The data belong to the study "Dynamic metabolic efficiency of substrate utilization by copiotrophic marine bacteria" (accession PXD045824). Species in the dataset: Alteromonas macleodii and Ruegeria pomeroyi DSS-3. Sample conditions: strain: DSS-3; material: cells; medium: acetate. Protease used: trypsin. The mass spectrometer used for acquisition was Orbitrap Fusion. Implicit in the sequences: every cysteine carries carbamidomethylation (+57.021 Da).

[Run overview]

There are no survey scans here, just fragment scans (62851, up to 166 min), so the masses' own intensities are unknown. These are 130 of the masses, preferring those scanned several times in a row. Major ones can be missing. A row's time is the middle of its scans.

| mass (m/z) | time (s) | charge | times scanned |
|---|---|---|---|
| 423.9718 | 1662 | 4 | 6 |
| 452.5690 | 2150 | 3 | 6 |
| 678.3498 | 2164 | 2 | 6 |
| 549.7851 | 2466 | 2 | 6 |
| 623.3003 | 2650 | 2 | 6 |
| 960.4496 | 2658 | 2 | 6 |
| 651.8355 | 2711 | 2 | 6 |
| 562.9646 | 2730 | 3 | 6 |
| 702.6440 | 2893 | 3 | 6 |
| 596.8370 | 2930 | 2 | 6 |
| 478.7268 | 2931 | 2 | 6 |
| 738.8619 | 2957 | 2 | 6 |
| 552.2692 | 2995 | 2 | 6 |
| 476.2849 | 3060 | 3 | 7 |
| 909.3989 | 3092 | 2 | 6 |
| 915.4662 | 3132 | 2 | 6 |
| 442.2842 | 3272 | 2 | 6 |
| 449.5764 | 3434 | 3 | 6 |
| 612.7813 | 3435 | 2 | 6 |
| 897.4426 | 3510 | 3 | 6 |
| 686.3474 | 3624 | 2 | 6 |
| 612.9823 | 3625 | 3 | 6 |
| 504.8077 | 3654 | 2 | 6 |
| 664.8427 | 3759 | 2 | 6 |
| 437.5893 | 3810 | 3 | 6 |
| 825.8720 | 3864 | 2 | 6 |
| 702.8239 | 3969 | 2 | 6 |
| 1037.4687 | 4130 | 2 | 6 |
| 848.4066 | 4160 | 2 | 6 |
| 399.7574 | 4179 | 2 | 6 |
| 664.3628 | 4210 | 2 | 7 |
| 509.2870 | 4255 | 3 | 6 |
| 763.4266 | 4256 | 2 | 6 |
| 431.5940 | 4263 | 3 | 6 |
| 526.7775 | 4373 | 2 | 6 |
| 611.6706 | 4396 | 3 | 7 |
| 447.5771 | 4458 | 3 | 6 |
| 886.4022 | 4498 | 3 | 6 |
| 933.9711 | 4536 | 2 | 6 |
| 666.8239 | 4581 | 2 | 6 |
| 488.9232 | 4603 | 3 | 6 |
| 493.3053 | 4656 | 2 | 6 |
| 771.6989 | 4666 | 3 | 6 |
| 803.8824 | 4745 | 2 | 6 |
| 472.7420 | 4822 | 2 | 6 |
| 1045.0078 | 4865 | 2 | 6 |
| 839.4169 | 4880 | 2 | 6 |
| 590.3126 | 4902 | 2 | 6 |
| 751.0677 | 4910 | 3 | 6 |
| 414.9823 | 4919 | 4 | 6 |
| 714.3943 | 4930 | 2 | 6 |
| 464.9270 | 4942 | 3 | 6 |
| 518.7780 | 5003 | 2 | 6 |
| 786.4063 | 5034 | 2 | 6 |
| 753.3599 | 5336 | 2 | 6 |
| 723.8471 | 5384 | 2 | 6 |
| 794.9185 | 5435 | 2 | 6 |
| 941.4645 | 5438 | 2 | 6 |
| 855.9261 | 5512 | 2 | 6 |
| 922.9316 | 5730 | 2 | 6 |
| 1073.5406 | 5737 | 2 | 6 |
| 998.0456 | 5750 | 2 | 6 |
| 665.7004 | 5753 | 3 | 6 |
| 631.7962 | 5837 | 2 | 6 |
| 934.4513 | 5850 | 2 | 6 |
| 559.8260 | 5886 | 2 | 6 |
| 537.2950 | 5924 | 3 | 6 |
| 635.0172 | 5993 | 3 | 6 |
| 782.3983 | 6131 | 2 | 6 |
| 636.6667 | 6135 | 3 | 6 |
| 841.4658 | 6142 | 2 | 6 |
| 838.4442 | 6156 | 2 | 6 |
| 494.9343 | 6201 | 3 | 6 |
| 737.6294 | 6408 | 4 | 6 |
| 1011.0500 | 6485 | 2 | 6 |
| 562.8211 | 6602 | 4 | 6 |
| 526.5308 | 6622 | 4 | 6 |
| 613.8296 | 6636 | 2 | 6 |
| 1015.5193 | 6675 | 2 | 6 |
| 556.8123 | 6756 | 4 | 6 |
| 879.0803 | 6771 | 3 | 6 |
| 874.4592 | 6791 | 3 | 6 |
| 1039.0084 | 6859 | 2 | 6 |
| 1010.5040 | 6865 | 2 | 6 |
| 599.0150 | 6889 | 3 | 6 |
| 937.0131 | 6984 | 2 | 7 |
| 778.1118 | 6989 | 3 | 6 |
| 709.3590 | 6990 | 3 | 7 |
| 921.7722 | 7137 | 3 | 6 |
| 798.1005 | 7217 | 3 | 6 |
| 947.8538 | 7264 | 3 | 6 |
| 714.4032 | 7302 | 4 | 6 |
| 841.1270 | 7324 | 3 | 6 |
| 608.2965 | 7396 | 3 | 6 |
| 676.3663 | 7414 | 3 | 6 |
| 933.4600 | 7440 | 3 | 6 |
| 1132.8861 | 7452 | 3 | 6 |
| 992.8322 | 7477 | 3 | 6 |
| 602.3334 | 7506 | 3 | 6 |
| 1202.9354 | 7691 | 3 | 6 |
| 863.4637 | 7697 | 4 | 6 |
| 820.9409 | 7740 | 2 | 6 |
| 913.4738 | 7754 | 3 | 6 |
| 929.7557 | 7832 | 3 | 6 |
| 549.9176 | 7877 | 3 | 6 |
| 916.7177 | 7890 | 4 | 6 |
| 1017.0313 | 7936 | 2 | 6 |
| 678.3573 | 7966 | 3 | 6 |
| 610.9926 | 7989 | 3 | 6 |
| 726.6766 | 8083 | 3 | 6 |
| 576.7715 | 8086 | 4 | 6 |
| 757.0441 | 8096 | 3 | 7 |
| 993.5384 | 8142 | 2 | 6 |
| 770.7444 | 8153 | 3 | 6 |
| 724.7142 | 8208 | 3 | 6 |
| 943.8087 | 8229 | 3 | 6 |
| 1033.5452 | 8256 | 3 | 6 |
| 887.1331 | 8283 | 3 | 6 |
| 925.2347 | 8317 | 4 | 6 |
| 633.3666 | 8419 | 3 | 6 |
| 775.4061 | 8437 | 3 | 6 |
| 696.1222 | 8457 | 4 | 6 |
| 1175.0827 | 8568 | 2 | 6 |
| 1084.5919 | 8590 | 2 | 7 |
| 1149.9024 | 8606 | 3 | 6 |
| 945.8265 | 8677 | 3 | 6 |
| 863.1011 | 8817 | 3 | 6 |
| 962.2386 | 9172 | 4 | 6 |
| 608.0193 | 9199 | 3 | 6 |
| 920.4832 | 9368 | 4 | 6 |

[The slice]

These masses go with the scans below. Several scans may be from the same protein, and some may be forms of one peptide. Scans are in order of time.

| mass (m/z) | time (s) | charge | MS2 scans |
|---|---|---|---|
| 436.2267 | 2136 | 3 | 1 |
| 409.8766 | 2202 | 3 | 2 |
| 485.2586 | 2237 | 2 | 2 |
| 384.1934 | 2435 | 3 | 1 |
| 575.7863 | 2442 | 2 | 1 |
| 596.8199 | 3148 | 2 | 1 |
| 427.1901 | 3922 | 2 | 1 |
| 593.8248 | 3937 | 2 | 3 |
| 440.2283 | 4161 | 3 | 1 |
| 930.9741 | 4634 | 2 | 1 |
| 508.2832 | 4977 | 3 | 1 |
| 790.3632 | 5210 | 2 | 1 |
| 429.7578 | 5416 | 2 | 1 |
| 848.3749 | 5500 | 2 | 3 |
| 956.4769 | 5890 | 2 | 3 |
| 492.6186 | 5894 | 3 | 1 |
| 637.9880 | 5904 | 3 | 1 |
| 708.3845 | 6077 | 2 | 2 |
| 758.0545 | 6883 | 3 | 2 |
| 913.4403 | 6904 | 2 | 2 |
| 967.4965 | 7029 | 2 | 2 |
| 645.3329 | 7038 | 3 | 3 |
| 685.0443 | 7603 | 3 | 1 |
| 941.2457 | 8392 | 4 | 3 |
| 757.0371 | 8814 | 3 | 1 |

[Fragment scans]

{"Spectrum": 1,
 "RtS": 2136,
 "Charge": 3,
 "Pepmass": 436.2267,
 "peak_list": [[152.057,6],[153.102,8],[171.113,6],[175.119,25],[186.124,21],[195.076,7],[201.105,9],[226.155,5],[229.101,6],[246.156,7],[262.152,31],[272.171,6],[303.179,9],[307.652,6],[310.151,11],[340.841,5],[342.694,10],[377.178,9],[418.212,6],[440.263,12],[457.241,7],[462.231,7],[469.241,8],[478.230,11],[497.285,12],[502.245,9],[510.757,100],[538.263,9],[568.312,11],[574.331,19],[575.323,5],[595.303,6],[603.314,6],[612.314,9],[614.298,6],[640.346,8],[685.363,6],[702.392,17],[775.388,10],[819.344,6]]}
Candidate: TGKPMFEQGRR
Estimated confidence: very likely, 90%
Identified fragments: 175.119 y1, 340.841 y8^3+, 462.231 y7^2+, 502.245 y8-17^2+, 510.757 y8^2+, 603.314 y10^2+, 775.388 y6-17

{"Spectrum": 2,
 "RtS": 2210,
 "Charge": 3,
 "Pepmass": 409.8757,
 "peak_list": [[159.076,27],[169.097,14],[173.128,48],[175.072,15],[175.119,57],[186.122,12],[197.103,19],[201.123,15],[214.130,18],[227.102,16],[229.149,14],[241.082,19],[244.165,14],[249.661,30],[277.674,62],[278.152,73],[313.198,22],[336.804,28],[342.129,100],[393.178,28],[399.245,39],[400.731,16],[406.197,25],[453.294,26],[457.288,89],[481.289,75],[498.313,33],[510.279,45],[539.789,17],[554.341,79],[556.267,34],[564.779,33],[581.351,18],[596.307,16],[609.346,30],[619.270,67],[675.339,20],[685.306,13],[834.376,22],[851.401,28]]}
Candidate: VGRPAQPEDMK
Estimated confidence: near certain, 99%
Identified fragments: 278.152 y2, 313.198 b3, 342.129 int(PED), 393.178 y3, 453.294 a5, 481.289 b5, 556.267 y10-17^2+, 564.779 y10^2+, 581.351 a6, 609.346 b6, 619.270 y5

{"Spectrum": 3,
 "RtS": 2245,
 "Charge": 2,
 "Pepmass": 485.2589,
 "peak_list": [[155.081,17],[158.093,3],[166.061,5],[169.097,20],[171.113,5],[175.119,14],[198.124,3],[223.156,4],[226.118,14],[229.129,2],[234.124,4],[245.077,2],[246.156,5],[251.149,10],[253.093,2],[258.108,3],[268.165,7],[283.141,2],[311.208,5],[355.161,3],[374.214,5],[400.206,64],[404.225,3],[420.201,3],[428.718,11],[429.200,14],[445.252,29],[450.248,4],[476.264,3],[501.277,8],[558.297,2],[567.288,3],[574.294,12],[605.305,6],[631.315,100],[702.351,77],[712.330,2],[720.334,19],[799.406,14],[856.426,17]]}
Candidate: LGPAGEAQAR
Estimated confidence: near certain, 99%
Identified fragments: 155.081 int(GP), 158.093 y1-17, 169.097 int(PA), 171.113 b2, 175.119 y1, 226.118 int(GPA), 229.129 y2-17, 246.156 y2, 258.108 int(AGE), 268.165 b3, 283.141 int(GPAG), 355.161 int(PAGE), 374.214 y3, 400.206 y8^2+, 420.201 y9-17^2+, 428.718 y9^2+, 445.252 y4, 574.294 y5, 631.315 y6, 702.351 y7, 799.406 y8, 856.426 y9

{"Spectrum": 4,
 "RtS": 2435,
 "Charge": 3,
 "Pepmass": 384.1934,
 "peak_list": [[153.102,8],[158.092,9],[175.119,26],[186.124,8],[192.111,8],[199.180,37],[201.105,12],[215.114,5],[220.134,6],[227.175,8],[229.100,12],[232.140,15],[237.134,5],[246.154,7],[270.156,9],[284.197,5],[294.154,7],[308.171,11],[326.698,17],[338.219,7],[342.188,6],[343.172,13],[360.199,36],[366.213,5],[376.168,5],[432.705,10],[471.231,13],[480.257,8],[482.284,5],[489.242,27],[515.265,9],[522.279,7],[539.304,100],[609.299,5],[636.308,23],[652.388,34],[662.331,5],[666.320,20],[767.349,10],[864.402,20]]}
Candidate: TGKPMFEQGR
Estimated confidence: near certain, 99%
Identified fragments: 158.092 y1-17, 175.119 y1, 215.114 y2-17, 232.140 y2, 342.188 y3-18, 343.172 y3-17, 360.199 y3, 366.213 b4-18, 376.168 int(PMF), 432.705 y7^2+, 471.231 y4-18, 489.242 y4, 515.265 b5, 636.308 y5, 662.331 b6, 767.349 y6, 864.402 y7
Likely co-fragmented peptide: ILGVHAR (2+), giving 227.175 b2, 246.154 y2, 284.197 b3, 482.284 y4, 539.304 y5, 652.388 y6

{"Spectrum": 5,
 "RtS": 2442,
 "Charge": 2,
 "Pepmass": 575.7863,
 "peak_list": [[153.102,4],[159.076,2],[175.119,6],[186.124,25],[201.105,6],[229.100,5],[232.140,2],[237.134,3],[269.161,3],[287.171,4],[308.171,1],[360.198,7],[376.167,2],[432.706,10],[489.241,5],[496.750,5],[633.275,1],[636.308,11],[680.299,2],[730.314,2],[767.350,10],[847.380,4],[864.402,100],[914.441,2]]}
The same neutral mass as scan 4, at another charge and at about the same time. Recurring here: that scan's y1, y2, y3, y4, y5, y6, y7 and y7^2+.
Candidate: TGKPMFEQGR
Estimated confidence: near certain, 99%
Identified fragments: 159.076 b2, 175.119 y1, 186.124 int(GK), 201.105 int(PM-28), 229.100 int(PM), 232.140 y2, 269.161 b3-18, 287.171 b3, 360.198 y3, 376.167 int(PMF), 432.706 y7^2+, 489.241 y4, 496.750 y8^2+, 636.308 y5, 767.350 y6, 847.380 y7-17, 864.402 y7

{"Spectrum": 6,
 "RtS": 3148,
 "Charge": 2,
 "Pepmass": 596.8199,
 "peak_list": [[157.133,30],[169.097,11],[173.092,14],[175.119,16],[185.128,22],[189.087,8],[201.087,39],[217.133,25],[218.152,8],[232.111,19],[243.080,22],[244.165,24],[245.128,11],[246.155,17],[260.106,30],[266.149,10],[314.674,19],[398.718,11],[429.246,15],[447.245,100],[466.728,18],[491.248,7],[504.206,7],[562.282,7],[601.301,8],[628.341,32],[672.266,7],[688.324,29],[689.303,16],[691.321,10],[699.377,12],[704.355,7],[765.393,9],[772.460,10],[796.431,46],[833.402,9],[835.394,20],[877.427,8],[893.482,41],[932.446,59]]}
Candidate: AEVPPAPGVEAR
Estimated confidence: near certain, 99%
Identified fragments: 169.097 int(PA), 173.092 a2, 175.119 y1, 201.087 b2, 246.155 y2, 266.149 int(PPA), 314.674 y6^2+, 398.718 y8^2+, 447.245 y9^2+, 628.341 y6, 699.377 y7, 796.431 y8, 893.482 y9
Likely co-fragmented peptide: VCPFSGDNAPK (2+), giving 244.165 y2, 260.106 b2, 429.246 y4, 688.324 y7, 835.394 y8, 932.446 y9

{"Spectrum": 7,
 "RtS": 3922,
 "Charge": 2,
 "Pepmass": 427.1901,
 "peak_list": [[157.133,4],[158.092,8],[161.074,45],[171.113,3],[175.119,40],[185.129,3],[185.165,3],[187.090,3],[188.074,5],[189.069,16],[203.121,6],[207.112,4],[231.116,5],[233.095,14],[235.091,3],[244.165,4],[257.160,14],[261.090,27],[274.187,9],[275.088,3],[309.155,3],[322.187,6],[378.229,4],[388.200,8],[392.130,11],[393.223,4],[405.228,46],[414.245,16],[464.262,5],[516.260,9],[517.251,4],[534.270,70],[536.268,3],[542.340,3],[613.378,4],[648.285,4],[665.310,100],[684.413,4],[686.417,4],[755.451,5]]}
Candidate: GMMEMVR
Estimated confidence: near certain, 99%
Identified fragments: 158.092 y1-17, 161.074 a2, 175.119 y1, 189.069 b2, 203.121 int(MV-28), 231.116 int(MV), 233.095 int(ME-28), 257.160 y2-17, 261.090 int(ME), 274.187 y2, 388.200 y3-17, 392.130 int(MME), 405.228 y3, 516.260 y4-18, 534.270 y4, 648.285 y5-17, 665.310 y5
Likely co-fragmented peptide: AIHAAAQALVAAAKPAAR (4+), giving 185.129 b2, 322.187 b3, 393.223 b4, 414.245 y4, 464.262 b5, 542.340 y5, 613.378 y6, 684.413 y7, 755.451 y8

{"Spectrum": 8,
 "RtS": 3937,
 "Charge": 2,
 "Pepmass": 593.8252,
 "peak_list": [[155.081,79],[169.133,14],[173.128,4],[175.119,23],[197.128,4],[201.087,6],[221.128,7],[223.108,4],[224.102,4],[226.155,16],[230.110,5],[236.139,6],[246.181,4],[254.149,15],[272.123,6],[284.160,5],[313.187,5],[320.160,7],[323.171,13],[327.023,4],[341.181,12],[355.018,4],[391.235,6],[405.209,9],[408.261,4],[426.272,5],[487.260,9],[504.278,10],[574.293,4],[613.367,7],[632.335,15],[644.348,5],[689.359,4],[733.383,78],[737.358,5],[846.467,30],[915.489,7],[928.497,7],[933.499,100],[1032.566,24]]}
Candidate: GPVSITQVTER
Estimated confidence: near certain, 99%
Identified fragments: 155.081 b2, 169.133 int(PV-28), 175.119 y1, 197.128 int(PV), 226.155 a3, 236.139 b3-18, 254.149 b3, 284.160 int(PVS), 313.187 a4, 323.171 b4-18, 341.181 b4, 405.209 y3, 504.278 y4, 632.335 y5, 733.383 y6, 846.467 y7, 915.489 y8-18, 933.499 y8, 1032.566 y9

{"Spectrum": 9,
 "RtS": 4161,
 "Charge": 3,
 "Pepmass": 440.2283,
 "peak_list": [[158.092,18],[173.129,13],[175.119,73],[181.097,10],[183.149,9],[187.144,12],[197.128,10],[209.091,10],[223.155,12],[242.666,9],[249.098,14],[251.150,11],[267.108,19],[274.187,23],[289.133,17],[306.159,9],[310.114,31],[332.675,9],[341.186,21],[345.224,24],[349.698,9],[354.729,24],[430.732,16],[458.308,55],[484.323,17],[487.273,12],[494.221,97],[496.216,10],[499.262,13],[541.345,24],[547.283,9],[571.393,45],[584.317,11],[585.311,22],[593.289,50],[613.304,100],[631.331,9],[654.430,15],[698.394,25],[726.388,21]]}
Candidate: IRDNNLVGMMR
Estimated confidence: near certain, 99%
Identified fragments: 158.092 y1-17, 175.119 y1, 289.133 y2-17, 306.159 y2, 494.221 y4, 499.262 b4, 585.311 a5, 593.289 y5, 613.304 b5, 698.394 a6, 726.388 b6

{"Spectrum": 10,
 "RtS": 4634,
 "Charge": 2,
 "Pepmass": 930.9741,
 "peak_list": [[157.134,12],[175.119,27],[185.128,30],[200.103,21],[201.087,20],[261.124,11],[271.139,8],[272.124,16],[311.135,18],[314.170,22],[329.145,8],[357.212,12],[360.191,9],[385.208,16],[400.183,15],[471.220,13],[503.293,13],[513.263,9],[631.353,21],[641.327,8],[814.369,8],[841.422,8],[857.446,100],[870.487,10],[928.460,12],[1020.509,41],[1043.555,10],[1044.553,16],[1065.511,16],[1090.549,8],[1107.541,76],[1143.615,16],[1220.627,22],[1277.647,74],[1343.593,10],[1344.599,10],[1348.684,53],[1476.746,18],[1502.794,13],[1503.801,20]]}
Candidate: IAEAQAGLSYPEGAGSAIR
Estimated confidence: near certain, 99%
Identified fragments: 157.134 a2, 175.119 y1, 185.128 b2, 200.103 int(AQ), 201.087 int(AE), 261.124 int(YP), 271.139 int(AQA), 272.124 int(AEA), 311.135 int(EAQ-18), 314.170 b3, 329.145 int(EAQ), 357.212 a4, 385.208 b4, 400.183 int(AEAQ), 503.293 y5, 513.263 b5, 631.353 y7, 641.327 b7, 857.446 y9, 1020.509 y10, 1107.541 y11, 1220.627 y12, 1277.647 y13, 1348.684 y14, 1476.746 y15

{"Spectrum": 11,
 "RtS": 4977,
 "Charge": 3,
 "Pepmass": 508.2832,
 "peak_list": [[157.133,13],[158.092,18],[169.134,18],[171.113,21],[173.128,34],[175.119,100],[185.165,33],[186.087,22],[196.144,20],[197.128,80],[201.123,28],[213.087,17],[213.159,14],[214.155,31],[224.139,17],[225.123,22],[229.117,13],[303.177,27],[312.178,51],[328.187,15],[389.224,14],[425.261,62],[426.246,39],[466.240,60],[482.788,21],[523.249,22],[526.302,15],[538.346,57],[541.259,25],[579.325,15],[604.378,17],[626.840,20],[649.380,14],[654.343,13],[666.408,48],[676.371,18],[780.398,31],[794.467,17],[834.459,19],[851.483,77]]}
Candidate: QLETSIGQQLLHR
Estimated confidence: near certain, 99%
Identified fragments: 158.092 y1-17, 171.113 int(IG), 173.128 int(SI-28), 175.119 y1, 186.087 int(GQ), 201.123 int(SI), 214.155 a2, 224.139 b2-18, 225.123 b2-17, 312.178 y2, 389.224 y6-17^2+, 425.261 y3, 426.246 y7^2+, 482.788 y8^2+, 526.302 y9^2+, 538.346 y4, 541.259 b5-18, 649.380 y5-17, 654.343 b6-18, 666.408 y5, 794.467 y6, 834.459 y7-17, 851.483 y7

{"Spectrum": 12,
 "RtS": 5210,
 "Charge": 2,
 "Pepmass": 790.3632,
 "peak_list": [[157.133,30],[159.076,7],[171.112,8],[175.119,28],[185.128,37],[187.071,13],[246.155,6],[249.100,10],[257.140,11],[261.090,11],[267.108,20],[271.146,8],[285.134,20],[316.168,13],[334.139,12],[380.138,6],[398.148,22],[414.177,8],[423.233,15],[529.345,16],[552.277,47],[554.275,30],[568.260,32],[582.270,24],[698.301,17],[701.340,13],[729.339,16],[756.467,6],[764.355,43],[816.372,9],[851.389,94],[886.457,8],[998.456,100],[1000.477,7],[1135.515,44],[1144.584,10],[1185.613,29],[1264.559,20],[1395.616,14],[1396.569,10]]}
Candidate: AIMEHFSPDEFTR
Estimated confidence: near certain, 99%
Identified fragments: 157.133 a2, 175.119 y1, 185.128 b2, 249.100 int(EH-18), 257.140 int(HF-28), 261.090 int(ME), 267.108 int(EH), 285.134 int(HF), 316.168 b3, 380.138 int(MEH-18), 398.148 int(MEH), 414.177 int(EHF), 423.233 y3, 552.277 y4, 554.275 a5, 568.260 y9^2+, 582.270 b5, 698.301 y11^2+, 701.340 a6, 729.339 b6, 764.355 y6, 816.372 b7, 851.389 y7, 998.456 y8, 1135.515 y9, 1264.559 y10

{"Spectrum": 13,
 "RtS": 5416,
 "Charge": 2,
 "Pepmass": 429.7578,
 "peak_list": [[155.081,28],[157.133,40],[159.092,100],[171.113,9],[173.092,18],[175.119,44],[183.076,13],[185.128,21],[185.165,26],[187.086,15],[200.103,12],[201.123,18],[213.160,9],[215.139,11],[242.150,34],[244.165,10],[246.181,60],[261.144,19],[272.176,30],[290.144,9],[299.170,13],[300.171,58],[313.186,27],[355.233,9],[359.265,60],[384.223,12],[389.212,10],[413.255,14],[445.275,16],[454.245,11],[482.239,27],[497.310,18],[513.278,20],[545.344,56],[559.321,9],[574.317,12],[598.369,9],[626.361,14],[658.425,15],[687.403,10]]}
Candidate: EALWLVK
Estimated confidence: very likely, 85%
Identified fragments: 159.092 Imm-W, 173.092 a2, 183.076 b2-18, 246.181 y2, 359.265 y3, 413.255 int(LWL), 482.239 b4-18, 545.344 y4, 658.425 y5

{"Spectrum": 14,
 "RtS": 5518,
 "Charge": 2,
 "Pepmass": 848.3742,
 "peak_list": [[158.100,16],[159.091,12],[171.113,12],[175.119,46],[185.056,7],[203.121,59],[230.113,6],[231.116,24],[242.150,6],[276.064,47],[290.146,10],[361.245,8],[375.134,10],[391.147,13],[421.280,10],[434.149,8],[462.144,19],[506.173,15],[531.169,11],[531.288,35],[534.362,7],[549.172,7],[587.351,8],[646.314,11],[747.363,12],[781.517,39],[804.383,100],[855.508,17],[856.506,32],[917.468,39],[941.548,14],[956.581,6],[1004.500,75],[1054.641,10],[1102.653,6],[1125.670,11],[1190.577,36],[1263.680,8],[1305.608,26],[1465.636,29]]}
Candidate: MVCDWSIGTDQIDR
Estimated confidence: near certain, 99%
Identified fragments: 159.091 Imm-W, 175.119 y1, 203.121 a2, 231.116 b2, 276.064 int(CD), 290.146 y2, 375.134 int(VCD), 391.147 b3, 462.144 int(CDW), 506.173 b4, 531.288 y4, 549.172 int(CDWS), 646.314 y5, 747.363 y6, 804.383 y7, 917.468 y8, 1004.500 y9, 1190.577 y10, 1305.608 y11, 1465.636 y12
Likely co-fragmented peptide: AVAGNSAALCPPLIITK (2+), giving 171.113 b2, 242.150 b3, 361.245 y3, 781.517 y7, 941.548 y8, 1125.670 y10

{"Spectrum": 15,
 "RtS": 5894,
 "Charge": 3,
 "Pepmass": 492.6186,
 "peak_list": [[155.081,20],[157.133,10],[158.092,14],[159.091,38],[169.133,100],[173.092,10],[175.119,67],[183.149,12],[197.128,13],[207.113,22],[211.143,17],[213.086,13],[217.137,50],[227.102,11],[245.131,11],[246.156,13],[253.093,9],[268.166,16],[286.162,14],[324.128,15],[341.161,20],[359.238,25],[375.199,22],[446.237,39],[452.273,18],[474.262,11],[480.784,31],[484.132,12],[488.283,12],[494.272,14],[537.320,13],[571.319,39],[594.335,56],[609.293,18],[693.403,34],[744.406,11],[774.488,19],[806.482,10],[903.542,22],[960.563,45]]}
Candidate: LMSAIGPLVGFSKR
Estimated confidence: near certain, 99%
Identified fragments: 158.092 y1-17, 175.119 y1, 217.137 a2, 245.131 b2, 268.166 int(IGP), 452.273 y8^2+, 480.784 y9^2+, 537.320 y4, 594.335 y5, 693.403 y6, 806.482 y7, 903.542 y8, 960.563 y9

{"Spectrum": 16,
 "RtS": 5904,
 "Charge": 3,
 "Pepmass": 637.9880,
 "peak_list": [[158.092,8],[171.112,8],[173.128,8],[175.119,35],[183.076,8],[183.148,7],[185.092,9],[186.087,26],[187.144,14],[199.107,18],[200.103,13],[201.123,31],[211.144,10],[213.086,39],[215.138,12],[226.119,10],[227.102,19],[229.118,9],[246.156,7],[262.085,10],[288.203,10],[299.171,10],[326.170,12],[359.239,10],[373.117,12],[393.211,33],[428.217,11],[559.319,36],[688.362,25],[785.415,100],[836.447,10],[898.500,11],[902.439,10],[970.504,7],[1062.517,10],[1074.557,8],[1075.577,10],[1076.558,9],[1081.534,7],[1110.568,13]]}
Candidate: ANLELTCPDLPEAEIAR
Estimated confidence: near certain, 99%
Identified fragments: 158.092 a2, 175.119 y1, 183.148 int(LP-28), 185.092 int(PD-28), 186.087 b2, 187.144 int(LT-28), 199.107 int(PE-28), 201.123 int(DL-28), 211.144 int(LP), 213.086 int(PD), 215.138 int(LT), 227.102 int(PE), 229.118 int(DL), 246.156 y2, 262.085 int(TC), 299.171 b3, 326.170 int(PDL), 359.239 y3, 373.117 int(CPD), 393.211 y7^2+, 428.217 b4, 559.319 y5, 688.362 y6, 785.415 y7, 898.500 y8, 1110.568 y10

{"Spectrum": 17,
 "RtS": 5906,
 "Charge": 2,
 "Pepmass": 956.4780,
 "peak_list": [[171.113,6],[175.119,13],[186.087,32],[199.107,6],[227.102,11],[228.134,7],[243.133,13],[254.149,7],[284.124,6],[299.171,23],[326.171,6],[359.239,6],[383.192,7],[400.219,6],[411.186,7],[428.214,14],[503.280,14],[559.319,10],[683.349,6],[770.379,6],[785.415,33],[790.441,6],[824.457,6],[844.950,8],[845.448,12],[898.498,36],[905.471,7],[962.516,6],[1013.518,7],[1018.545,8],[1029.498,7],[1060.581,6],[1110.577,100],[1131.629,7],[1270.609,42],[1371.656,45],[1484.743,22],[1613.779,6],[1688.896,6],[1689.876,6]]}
The same neutral mass as scan 16, at another charge and at about the same time. Recurring here: that scan's b3, b4, y1, y3, y5, y7, y8 and y10.
Candidate: ANLELTCPDLPEAEIAR
Estimated confidence: near certain, 99%
Identified fragments: 175.119 y1, 186.087 b2, 199.107 int(PE-28), 227.102 int(PE), 228.134 int(NL), 243.133 int(LE), 299.171 b3, 326.171 int(PDL), 359.239 y3, 400.219 a4, 411.186 b4-17, 428.214 b4, 559.319 y5, 785.415 y7, 898.498 y8, 1013.518 y9, 1110.577 y10, 1270.609 y11, 1371.656 y12, 1484.743 y13, 1613.779 y14

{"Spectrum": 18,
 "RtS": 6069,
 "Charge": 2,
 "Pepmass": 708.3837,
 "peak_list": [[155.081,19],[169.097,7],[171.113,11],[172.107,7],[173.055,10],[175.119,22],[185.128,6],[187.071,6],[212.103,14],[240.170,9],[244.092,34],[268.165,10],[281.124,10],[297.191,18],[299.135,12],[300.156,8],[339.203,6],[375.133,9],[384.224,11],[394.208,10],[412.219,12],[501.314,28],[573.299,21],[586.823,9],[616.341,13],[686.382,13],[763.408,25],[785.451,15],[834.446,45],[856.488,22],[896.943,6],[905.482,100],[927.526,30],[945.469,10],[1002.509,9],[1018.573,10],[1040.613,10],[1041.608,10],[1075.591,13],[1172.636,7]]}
Candidate: VSGPGIAAFDAAIAR
Estimated confidence: near certain, 99%
Identified fragments: 155.081 int(GP), 169.097 b2-18, 171.113 int(GI), 175.119 y1, 185.128 int(IA), 187.071 int(DA), 212.103 int(GPG), 268.165 int(PGI), 299.135 int(SGPG), 339.203 int(PGIA), 501.314 y5, 586.823 y12^2+, 616.341 y6, 763.408 y7, 834.446 y8, 905.482 y9, 1018.573 y10, 1075.591 y11, 1172.636 y12
Likely co-fragmented peptide: DGAMLAAVLPETAR (2+), giving 173.055 b2, 244.092 b3, 375.133 b4, 573.299 y5, 686.382 y6, 785.451 y7, 856.488 y8, 927.526 y9, 1040.613 y10

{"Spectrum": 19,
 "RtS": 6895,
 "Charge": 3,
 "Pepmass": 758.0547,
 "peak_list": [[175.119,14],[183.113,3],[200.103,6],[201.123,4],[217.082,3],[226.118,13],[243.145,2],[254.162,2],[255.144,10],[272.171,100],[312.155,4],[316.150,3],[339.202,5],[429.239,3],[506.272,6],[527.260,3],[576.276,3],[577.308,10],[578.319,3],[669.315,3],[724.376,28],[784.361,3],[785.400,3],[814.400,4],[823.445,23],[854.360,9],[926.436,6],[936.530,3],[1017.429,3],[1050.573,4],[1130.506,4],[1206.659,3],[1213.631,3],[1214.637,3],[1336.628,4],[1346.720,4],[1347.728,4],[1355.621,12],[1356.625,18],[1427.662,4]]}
Candidate: AAGAEFLHEPQANIVFASFPR
Estimated confidence: near certain, 99%
Identified fragments: 175.119 y1, 200.103 b3, 226.118 int(PQ), 254.162 y2-18, 255.144 y2-17, 272.171 y2, 506.272 y4, 527.260 int(EFLH), 576.276 b11^2+, 577.308 y5, 724.376 y6, 823.445 y7, 926.436 b9, 936.530 y8, 1050.573 y9, 1336.628 b13, 1346.720 y12, 1347.728 y12 M+1

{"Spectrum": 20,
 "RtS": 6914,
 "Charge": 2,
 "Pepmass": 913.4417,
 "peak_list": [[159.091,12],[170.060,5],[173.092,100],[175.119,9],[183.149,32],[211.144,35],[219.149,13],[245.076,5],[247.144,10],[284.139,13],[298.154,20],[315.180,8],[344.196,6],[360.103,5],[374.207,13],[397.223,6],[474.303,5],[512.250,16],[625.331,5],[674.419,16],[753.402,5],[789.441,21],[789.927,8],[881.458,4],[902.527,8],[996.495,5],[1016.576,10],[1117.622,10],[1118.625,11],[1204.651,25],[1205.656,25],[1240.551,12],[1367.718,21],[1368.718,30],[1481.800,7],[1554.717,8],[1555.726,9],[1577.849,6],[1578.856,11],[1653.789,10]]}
Candidate: WKPWLDLGAQDEDVPG
Estimated confidence: toss-up, 60%
Identified fragments: 159.091 Imm-W, 173.092 y2, 298.154 b2-17, 315.180 b2, 360.103 int(DED), 397.223 int(PWL), 512.250 int(PWLD), 625.331 int(PWLDL), 1554.717 b13, 1555.726 b13 M+1, 1653.789 b14
Likely co-fragmented peptide: VFPLYSTNIDSITVVR (2+), giving 175.119 y1, 247.144 b2, 344.196 b3, 474.303 y4, 674.419 y6, 789.441 y7, 902.527 y8, 1016.576 y9, 1117.622 y10, 1204.651 y11, 1367.718 y12, 1577.849 y14

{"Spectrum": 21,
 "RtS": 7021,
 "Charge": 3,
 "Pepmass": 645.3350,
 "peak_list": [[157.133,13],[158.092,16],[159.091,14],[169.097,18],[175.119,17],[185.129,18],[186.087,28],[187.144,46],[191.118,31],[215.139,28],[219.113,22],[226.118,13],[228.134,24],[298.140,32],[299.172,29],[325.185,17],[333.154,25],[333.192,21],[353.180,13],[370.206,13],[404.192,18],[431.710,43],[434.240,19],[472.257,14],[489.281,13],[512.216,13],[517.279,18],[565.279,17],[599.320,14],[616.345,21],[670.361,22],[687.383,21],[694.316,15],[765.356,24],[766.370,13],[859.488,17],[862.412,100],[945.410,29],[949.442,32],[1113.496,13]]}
Candidate: FANALVALNASPAEMTWK
Estimated confidence: near certain, 99%
Identified fragments: 157.133 int(AL-28), 158.092 int(AN-28), 159.091 Imm-W, 169.097 int(PA), 185.129 int(AL), 186.087 int(AN), 191.118 a2, 219.113 b2, 228.134 int(LN), 298.140 int(PAE), 299.172 int(NAL), 333.154 b3, 333.192 y2, 370.206 int(ANAL), 404.192 b4, 431.710 y7^2+, 434.240 y3, 489.281 a5, 517.279 b5, 565.279 y4, 599.320 b6-17, 616.345 b6, 670.361 b7-17, 687.383 b7, 694.316 y5, 765.356 y6, 862.412 y7, 949.442 y8

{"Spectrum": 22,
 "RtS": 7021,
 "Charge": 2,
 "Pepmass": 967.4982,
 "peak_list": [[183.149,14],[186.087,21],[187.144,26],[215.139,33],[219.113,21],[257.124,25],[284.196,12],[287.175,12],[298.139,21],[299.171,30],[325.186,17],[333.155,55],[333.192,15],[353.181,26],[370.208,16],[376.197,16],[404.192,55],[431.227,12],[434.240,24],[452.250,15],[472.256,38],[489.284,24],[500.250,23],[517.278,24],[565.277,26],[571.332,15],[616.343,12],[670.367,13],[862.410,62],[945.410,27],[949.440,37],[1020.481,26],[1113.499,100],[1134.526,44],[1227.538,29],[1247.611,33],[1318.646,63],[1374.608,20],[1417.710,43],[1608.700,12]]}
Same neutral mass as scan 21, at another charge and at about the same time. The peaks in common include that scan's b4, b5, b6, y2, y3, y4, y7 and y8.
Candidate: FANALVALNASPAEMTWK
Estimated confidence: near certain, 99%
Identified fragments: 186.087 int(AN), 219.113 b2, 257.124 int(ANA), 284.196 int(ALV), 298.139 int(PAE), 299.171 int(NAL), 333.155 b3, 333.192 y2, 370.208 int(ANAL), 376.197 a4, 404.192 b4, 434.240 y3, 489.284 a5, 500.250 b5-17, 517.278 b5, 565.277 y4, 616.343 b6, 862.410 y7, 949.440 y8, 1020.481 y9, 1134.526 y10, 1247.611 y11, 1318.646 y12, 1417.710 y13

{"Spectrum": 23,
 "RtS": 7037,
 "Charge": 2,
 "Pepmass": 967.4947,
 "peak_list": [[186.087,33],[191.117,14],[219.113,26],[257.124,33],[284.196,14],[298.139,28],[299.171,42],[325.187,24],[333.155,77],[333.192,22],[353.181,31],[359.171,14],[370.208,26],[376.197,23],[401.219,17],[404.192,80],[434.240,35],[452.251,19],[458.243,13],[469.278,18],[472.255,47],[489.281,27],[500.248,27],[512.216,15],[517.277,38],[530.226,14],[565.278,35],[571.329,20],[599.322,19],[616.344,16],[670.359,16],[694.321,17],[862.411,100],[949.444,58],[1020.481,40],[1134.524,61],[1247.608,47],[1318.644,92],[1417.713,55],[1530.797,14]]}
Same precursor as scan 22 and at about the same time. The peaks in common include that scan's y4, y7, y8, y9, y10, y11, y12 and y13.
Candidate: FANALVALNASPAEMTWK
Estimated confidence: near certain, 99%
Identified fragments: 186.087 int(AN), 191.117 a2, 219.113 b2, 257.124 int(ANA), 284.196 int(ALV), 298.139 int(PAE), 299.171 int(NAL), 333.155 b3, 333.192 y2, 370.208 int(ANAL), 376.197 a4, 404.192 b4, 434.240 y3, 489.281 a5, 500.248 b5-17, 517.277 b5, 530.226 int(PAEMT), 565.278 y4, 599.322 b6-17, 616.344 b6, 670.359 b7-17, 694.321 y5, 862.411 y7, 949.444 y8, 1020.481 y9, 1134.524 y10, 1247.608 y11, 1318.644 y12, 1417.713 y13, 1530.797 y14

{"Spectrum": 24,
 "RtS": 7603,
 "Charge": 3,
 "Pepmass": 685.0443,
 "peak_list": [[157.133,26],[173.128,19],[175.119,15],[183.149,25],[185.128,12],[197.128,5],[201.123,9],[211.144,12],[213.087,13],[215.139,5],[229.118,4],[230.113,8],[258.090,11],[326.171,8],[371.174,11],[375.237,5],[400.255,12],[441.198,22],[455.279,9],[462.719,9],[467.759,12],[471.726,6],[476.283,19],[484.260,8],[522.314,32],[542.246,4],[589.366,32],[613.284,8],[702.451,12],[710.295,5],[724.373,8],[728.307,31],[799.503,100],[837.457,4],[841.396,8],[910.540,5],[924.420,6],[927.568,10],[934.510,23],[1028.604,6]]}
Candidate: ALPDLDTADLTQPILTLSR
Estimated confidence: near certain, 99%
Identified fragments: 157.133 a2, 173.128 int(LS-28), 175.119 y1, 183.149 int(LP-28), 185.128 b2, 197.128 int(LT-18), 201.123 int(LS), 211.144 int(LP), 213.087 int(PD), 215.139 int(LT), 229.118 int(DL), 230.113 int(TQ), 326.171 int(LPD), 375.237 y3, 400.255 y7^2+, 441.198 int(PDLD), 455.279 y8-18^2+, 476.283 y4, 542.246 int(PDLDT), 589.366 y5, 613.284 int(PDLDTA), 702.451 y6, 799.503 y7, 910.540 y8-17, 927.568 y8, 1028.604 y9

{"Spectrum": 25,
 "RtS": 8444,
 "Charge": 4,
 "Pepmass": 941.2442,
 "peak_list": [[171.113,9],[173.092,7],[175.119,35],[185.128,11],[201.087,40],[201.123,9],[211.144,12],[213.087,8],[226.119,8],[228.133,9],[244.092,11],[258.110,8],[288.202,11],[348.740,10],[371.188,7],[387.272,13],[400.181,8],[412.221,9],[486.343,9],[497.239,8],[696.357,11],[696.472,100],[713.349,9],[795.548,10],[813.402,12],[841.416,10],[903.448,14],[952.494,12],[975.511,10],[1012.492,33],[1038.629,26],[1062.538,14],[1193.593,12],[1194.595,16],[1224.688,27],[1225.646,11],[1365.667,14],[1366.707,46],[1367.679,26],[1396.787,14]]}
Candidate: unidentified

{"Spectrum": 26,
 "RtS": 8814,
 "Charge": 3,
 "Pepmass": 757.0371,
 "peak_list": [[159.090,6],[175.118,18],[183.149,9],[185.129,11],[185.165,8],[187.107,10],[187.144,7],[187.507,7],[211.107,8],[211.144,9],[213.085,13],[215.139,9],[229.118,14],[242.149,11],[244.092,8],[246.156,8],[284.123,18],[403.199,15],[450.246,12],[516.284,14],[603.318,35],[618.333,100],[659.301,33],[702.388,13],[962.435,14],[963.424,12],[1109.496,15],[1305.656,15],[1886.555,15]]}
Candidate: IDPDAFLLQFFNDDPAGFAR
Estimated confidence: very likely, 90%
Identified fragments: 175.118 y1, 211.107 b2-18, 213.085 int(DP), 229.118 b2, 242.149 int(LQ), 246.156 y2, 284.123 int(PDA), 450.246 y4, 618.333 y6, 659.301 b6, 962.435 y9, 1109.496 y10

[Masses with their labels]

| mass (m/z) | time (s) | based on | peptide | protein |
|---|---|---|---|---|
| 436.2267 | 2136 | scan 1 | TGKPMFEQGRR | Lipid A biosynthesis lauroyl acyltransferase, putative (Q5LR22) |
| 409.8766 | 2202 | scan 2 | VGRPAQPEDMK | Transcriptional regulator, LysR family (Q5LRF7) |
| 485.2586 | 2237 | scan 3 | LGPAGEAQAR | PIN domain-containing protein (Q5LQH1) |
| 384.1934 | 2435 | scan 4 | TGKPMFEQGR | Lipid A biosynthesis lauroyl acyltransferase, putative (Q5LR22) |
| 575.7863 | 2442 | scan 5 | TGKPMFEQGR | Lipid A biosynthesis lauroyl acyltransferase, putative (Q5LR22) |
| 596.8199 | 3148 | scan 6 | AEVPPAPGVEAR | PIN domain-containing protein (Q5LQH1) |
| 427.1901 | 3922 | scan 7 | GMMEMVR | Lipid A biosynthesis lauroyl acyltransferase, putative (Q5LR22) |
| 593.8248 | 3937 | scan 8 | GPVSITQVTER | L-threonine aldolase, low-specificity, putative (Q5LNP7) |
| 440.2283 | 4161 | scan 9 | IRDNNLVGMMR | SPO1436 |
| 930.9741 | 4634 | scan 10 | IAEAQAGLSYPEGAGSAIR | SPO1436 |
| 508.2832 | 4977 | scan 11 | QLETSIGQQLLHR | Transcriptional regulator, LysR family (Q5LRF7) |
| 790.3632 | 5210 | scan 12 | AIMEHFSPDEFTR | Lipid A biosynthesis lauroyl acyltransferase, putative (Q5LR22) |
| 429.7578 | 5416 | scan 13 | EALWLVK | SPO1436 |
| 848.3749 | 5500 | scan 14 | MVCDWSIGTDQIDR | L-threonine aldolase, low-specificity, putative (Q5LNP7) |
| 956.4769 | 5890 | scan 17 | ANLELTCPDLPEAEIAR | Lipid A biosynthesis lauroyl acyltransferase, putative (Q5LR22) |
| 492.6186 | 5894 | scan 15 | LMSAIGPLVGFSKR | Lipid A biosynthesis lauroyl acyltransferase, putative (Q5LR22) |
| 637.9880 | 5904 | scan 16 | ANLELTCPDLPEAEIAR | Lipid A biosynthesis lauroyl acyltransferase, putative (Q5LR22) |
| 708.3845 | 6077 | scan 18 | VSGPGIAAFDAAIAR | Lipid A biosynthesis lauroyl acyltransferase, putative (Q5LR22) |
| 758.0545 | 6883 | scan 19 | AAGAEFLHEPQANIVFASFPR | L-threonine aldolase, low-specificity, putative (Q5LNP7) |
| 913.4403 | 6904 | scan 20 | WKPWLDLGAQDEDVPG (uncertain) | Lipid A biosynthesis lauroyl acyltransferase, putative (Q5LR22), if the peptide is right |
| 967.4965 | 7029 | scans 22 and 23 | FANALVALNASPAEMTWK | L-threonine aldolase, low-specificity, putative (Q5LNP7) |
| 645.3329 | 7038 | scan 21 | FANALVALNASPAEMTWK | L-threonine aldolase, low-specificity, putative (Q5LNP7) |
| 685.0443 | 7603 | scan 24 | ALPDLDTADLTQPILTLSR | SPO1436 |
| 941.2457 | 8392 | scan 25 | unknown | - |
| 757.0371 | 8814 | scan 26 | IDPDAFLLQFFNDDPAGFAR | PIN domain-containing protein (Q5LQH1) |

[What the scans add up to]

- Scans 1, 4, 5, 7, 12, 15, 16, 17 and 18: 7 peptides of Lipid A biosynthesis lauroyl acyltransferase, putative (SPO2310, Q5LR22). These scans cover residues 45-58, 61-77, 89-101, 108-122 and 174-191 of its 308 residues. Scan 20 may belong here too.
- Scans 2 and 11: 2 peptides of Transcriptional regulator, LysR family (SPO2171, Q5LRF7). These scans cover residues 39-51 and 175-185 of its 307 residues.
- Scans 3, 6 and 26: 3 peptides of PIN domain-containing protein (SPO2519, Q5LQH1). These scans cover residues 47-56, 69-80 and 124-143 of its 184 residues.
- Scans 8, 14, 19, 21, 22 and 23: 4 peptides of L-threonine aldolase, low-specificity, putative (SPO3156, Q5LNP7). These scans cover residues 135-145, 175-192, 274-294 and 327-340 of its 345 residues.
- Scans 9, 10, 13 and 24: 4 peptides of L-carnitine dehydrogenase/betainyl-CoA thioesterase (SPO1436, Q5LTH8). These scans cover residues 195-201, 291-301, 325-343 and 466-484 of its 487 residues.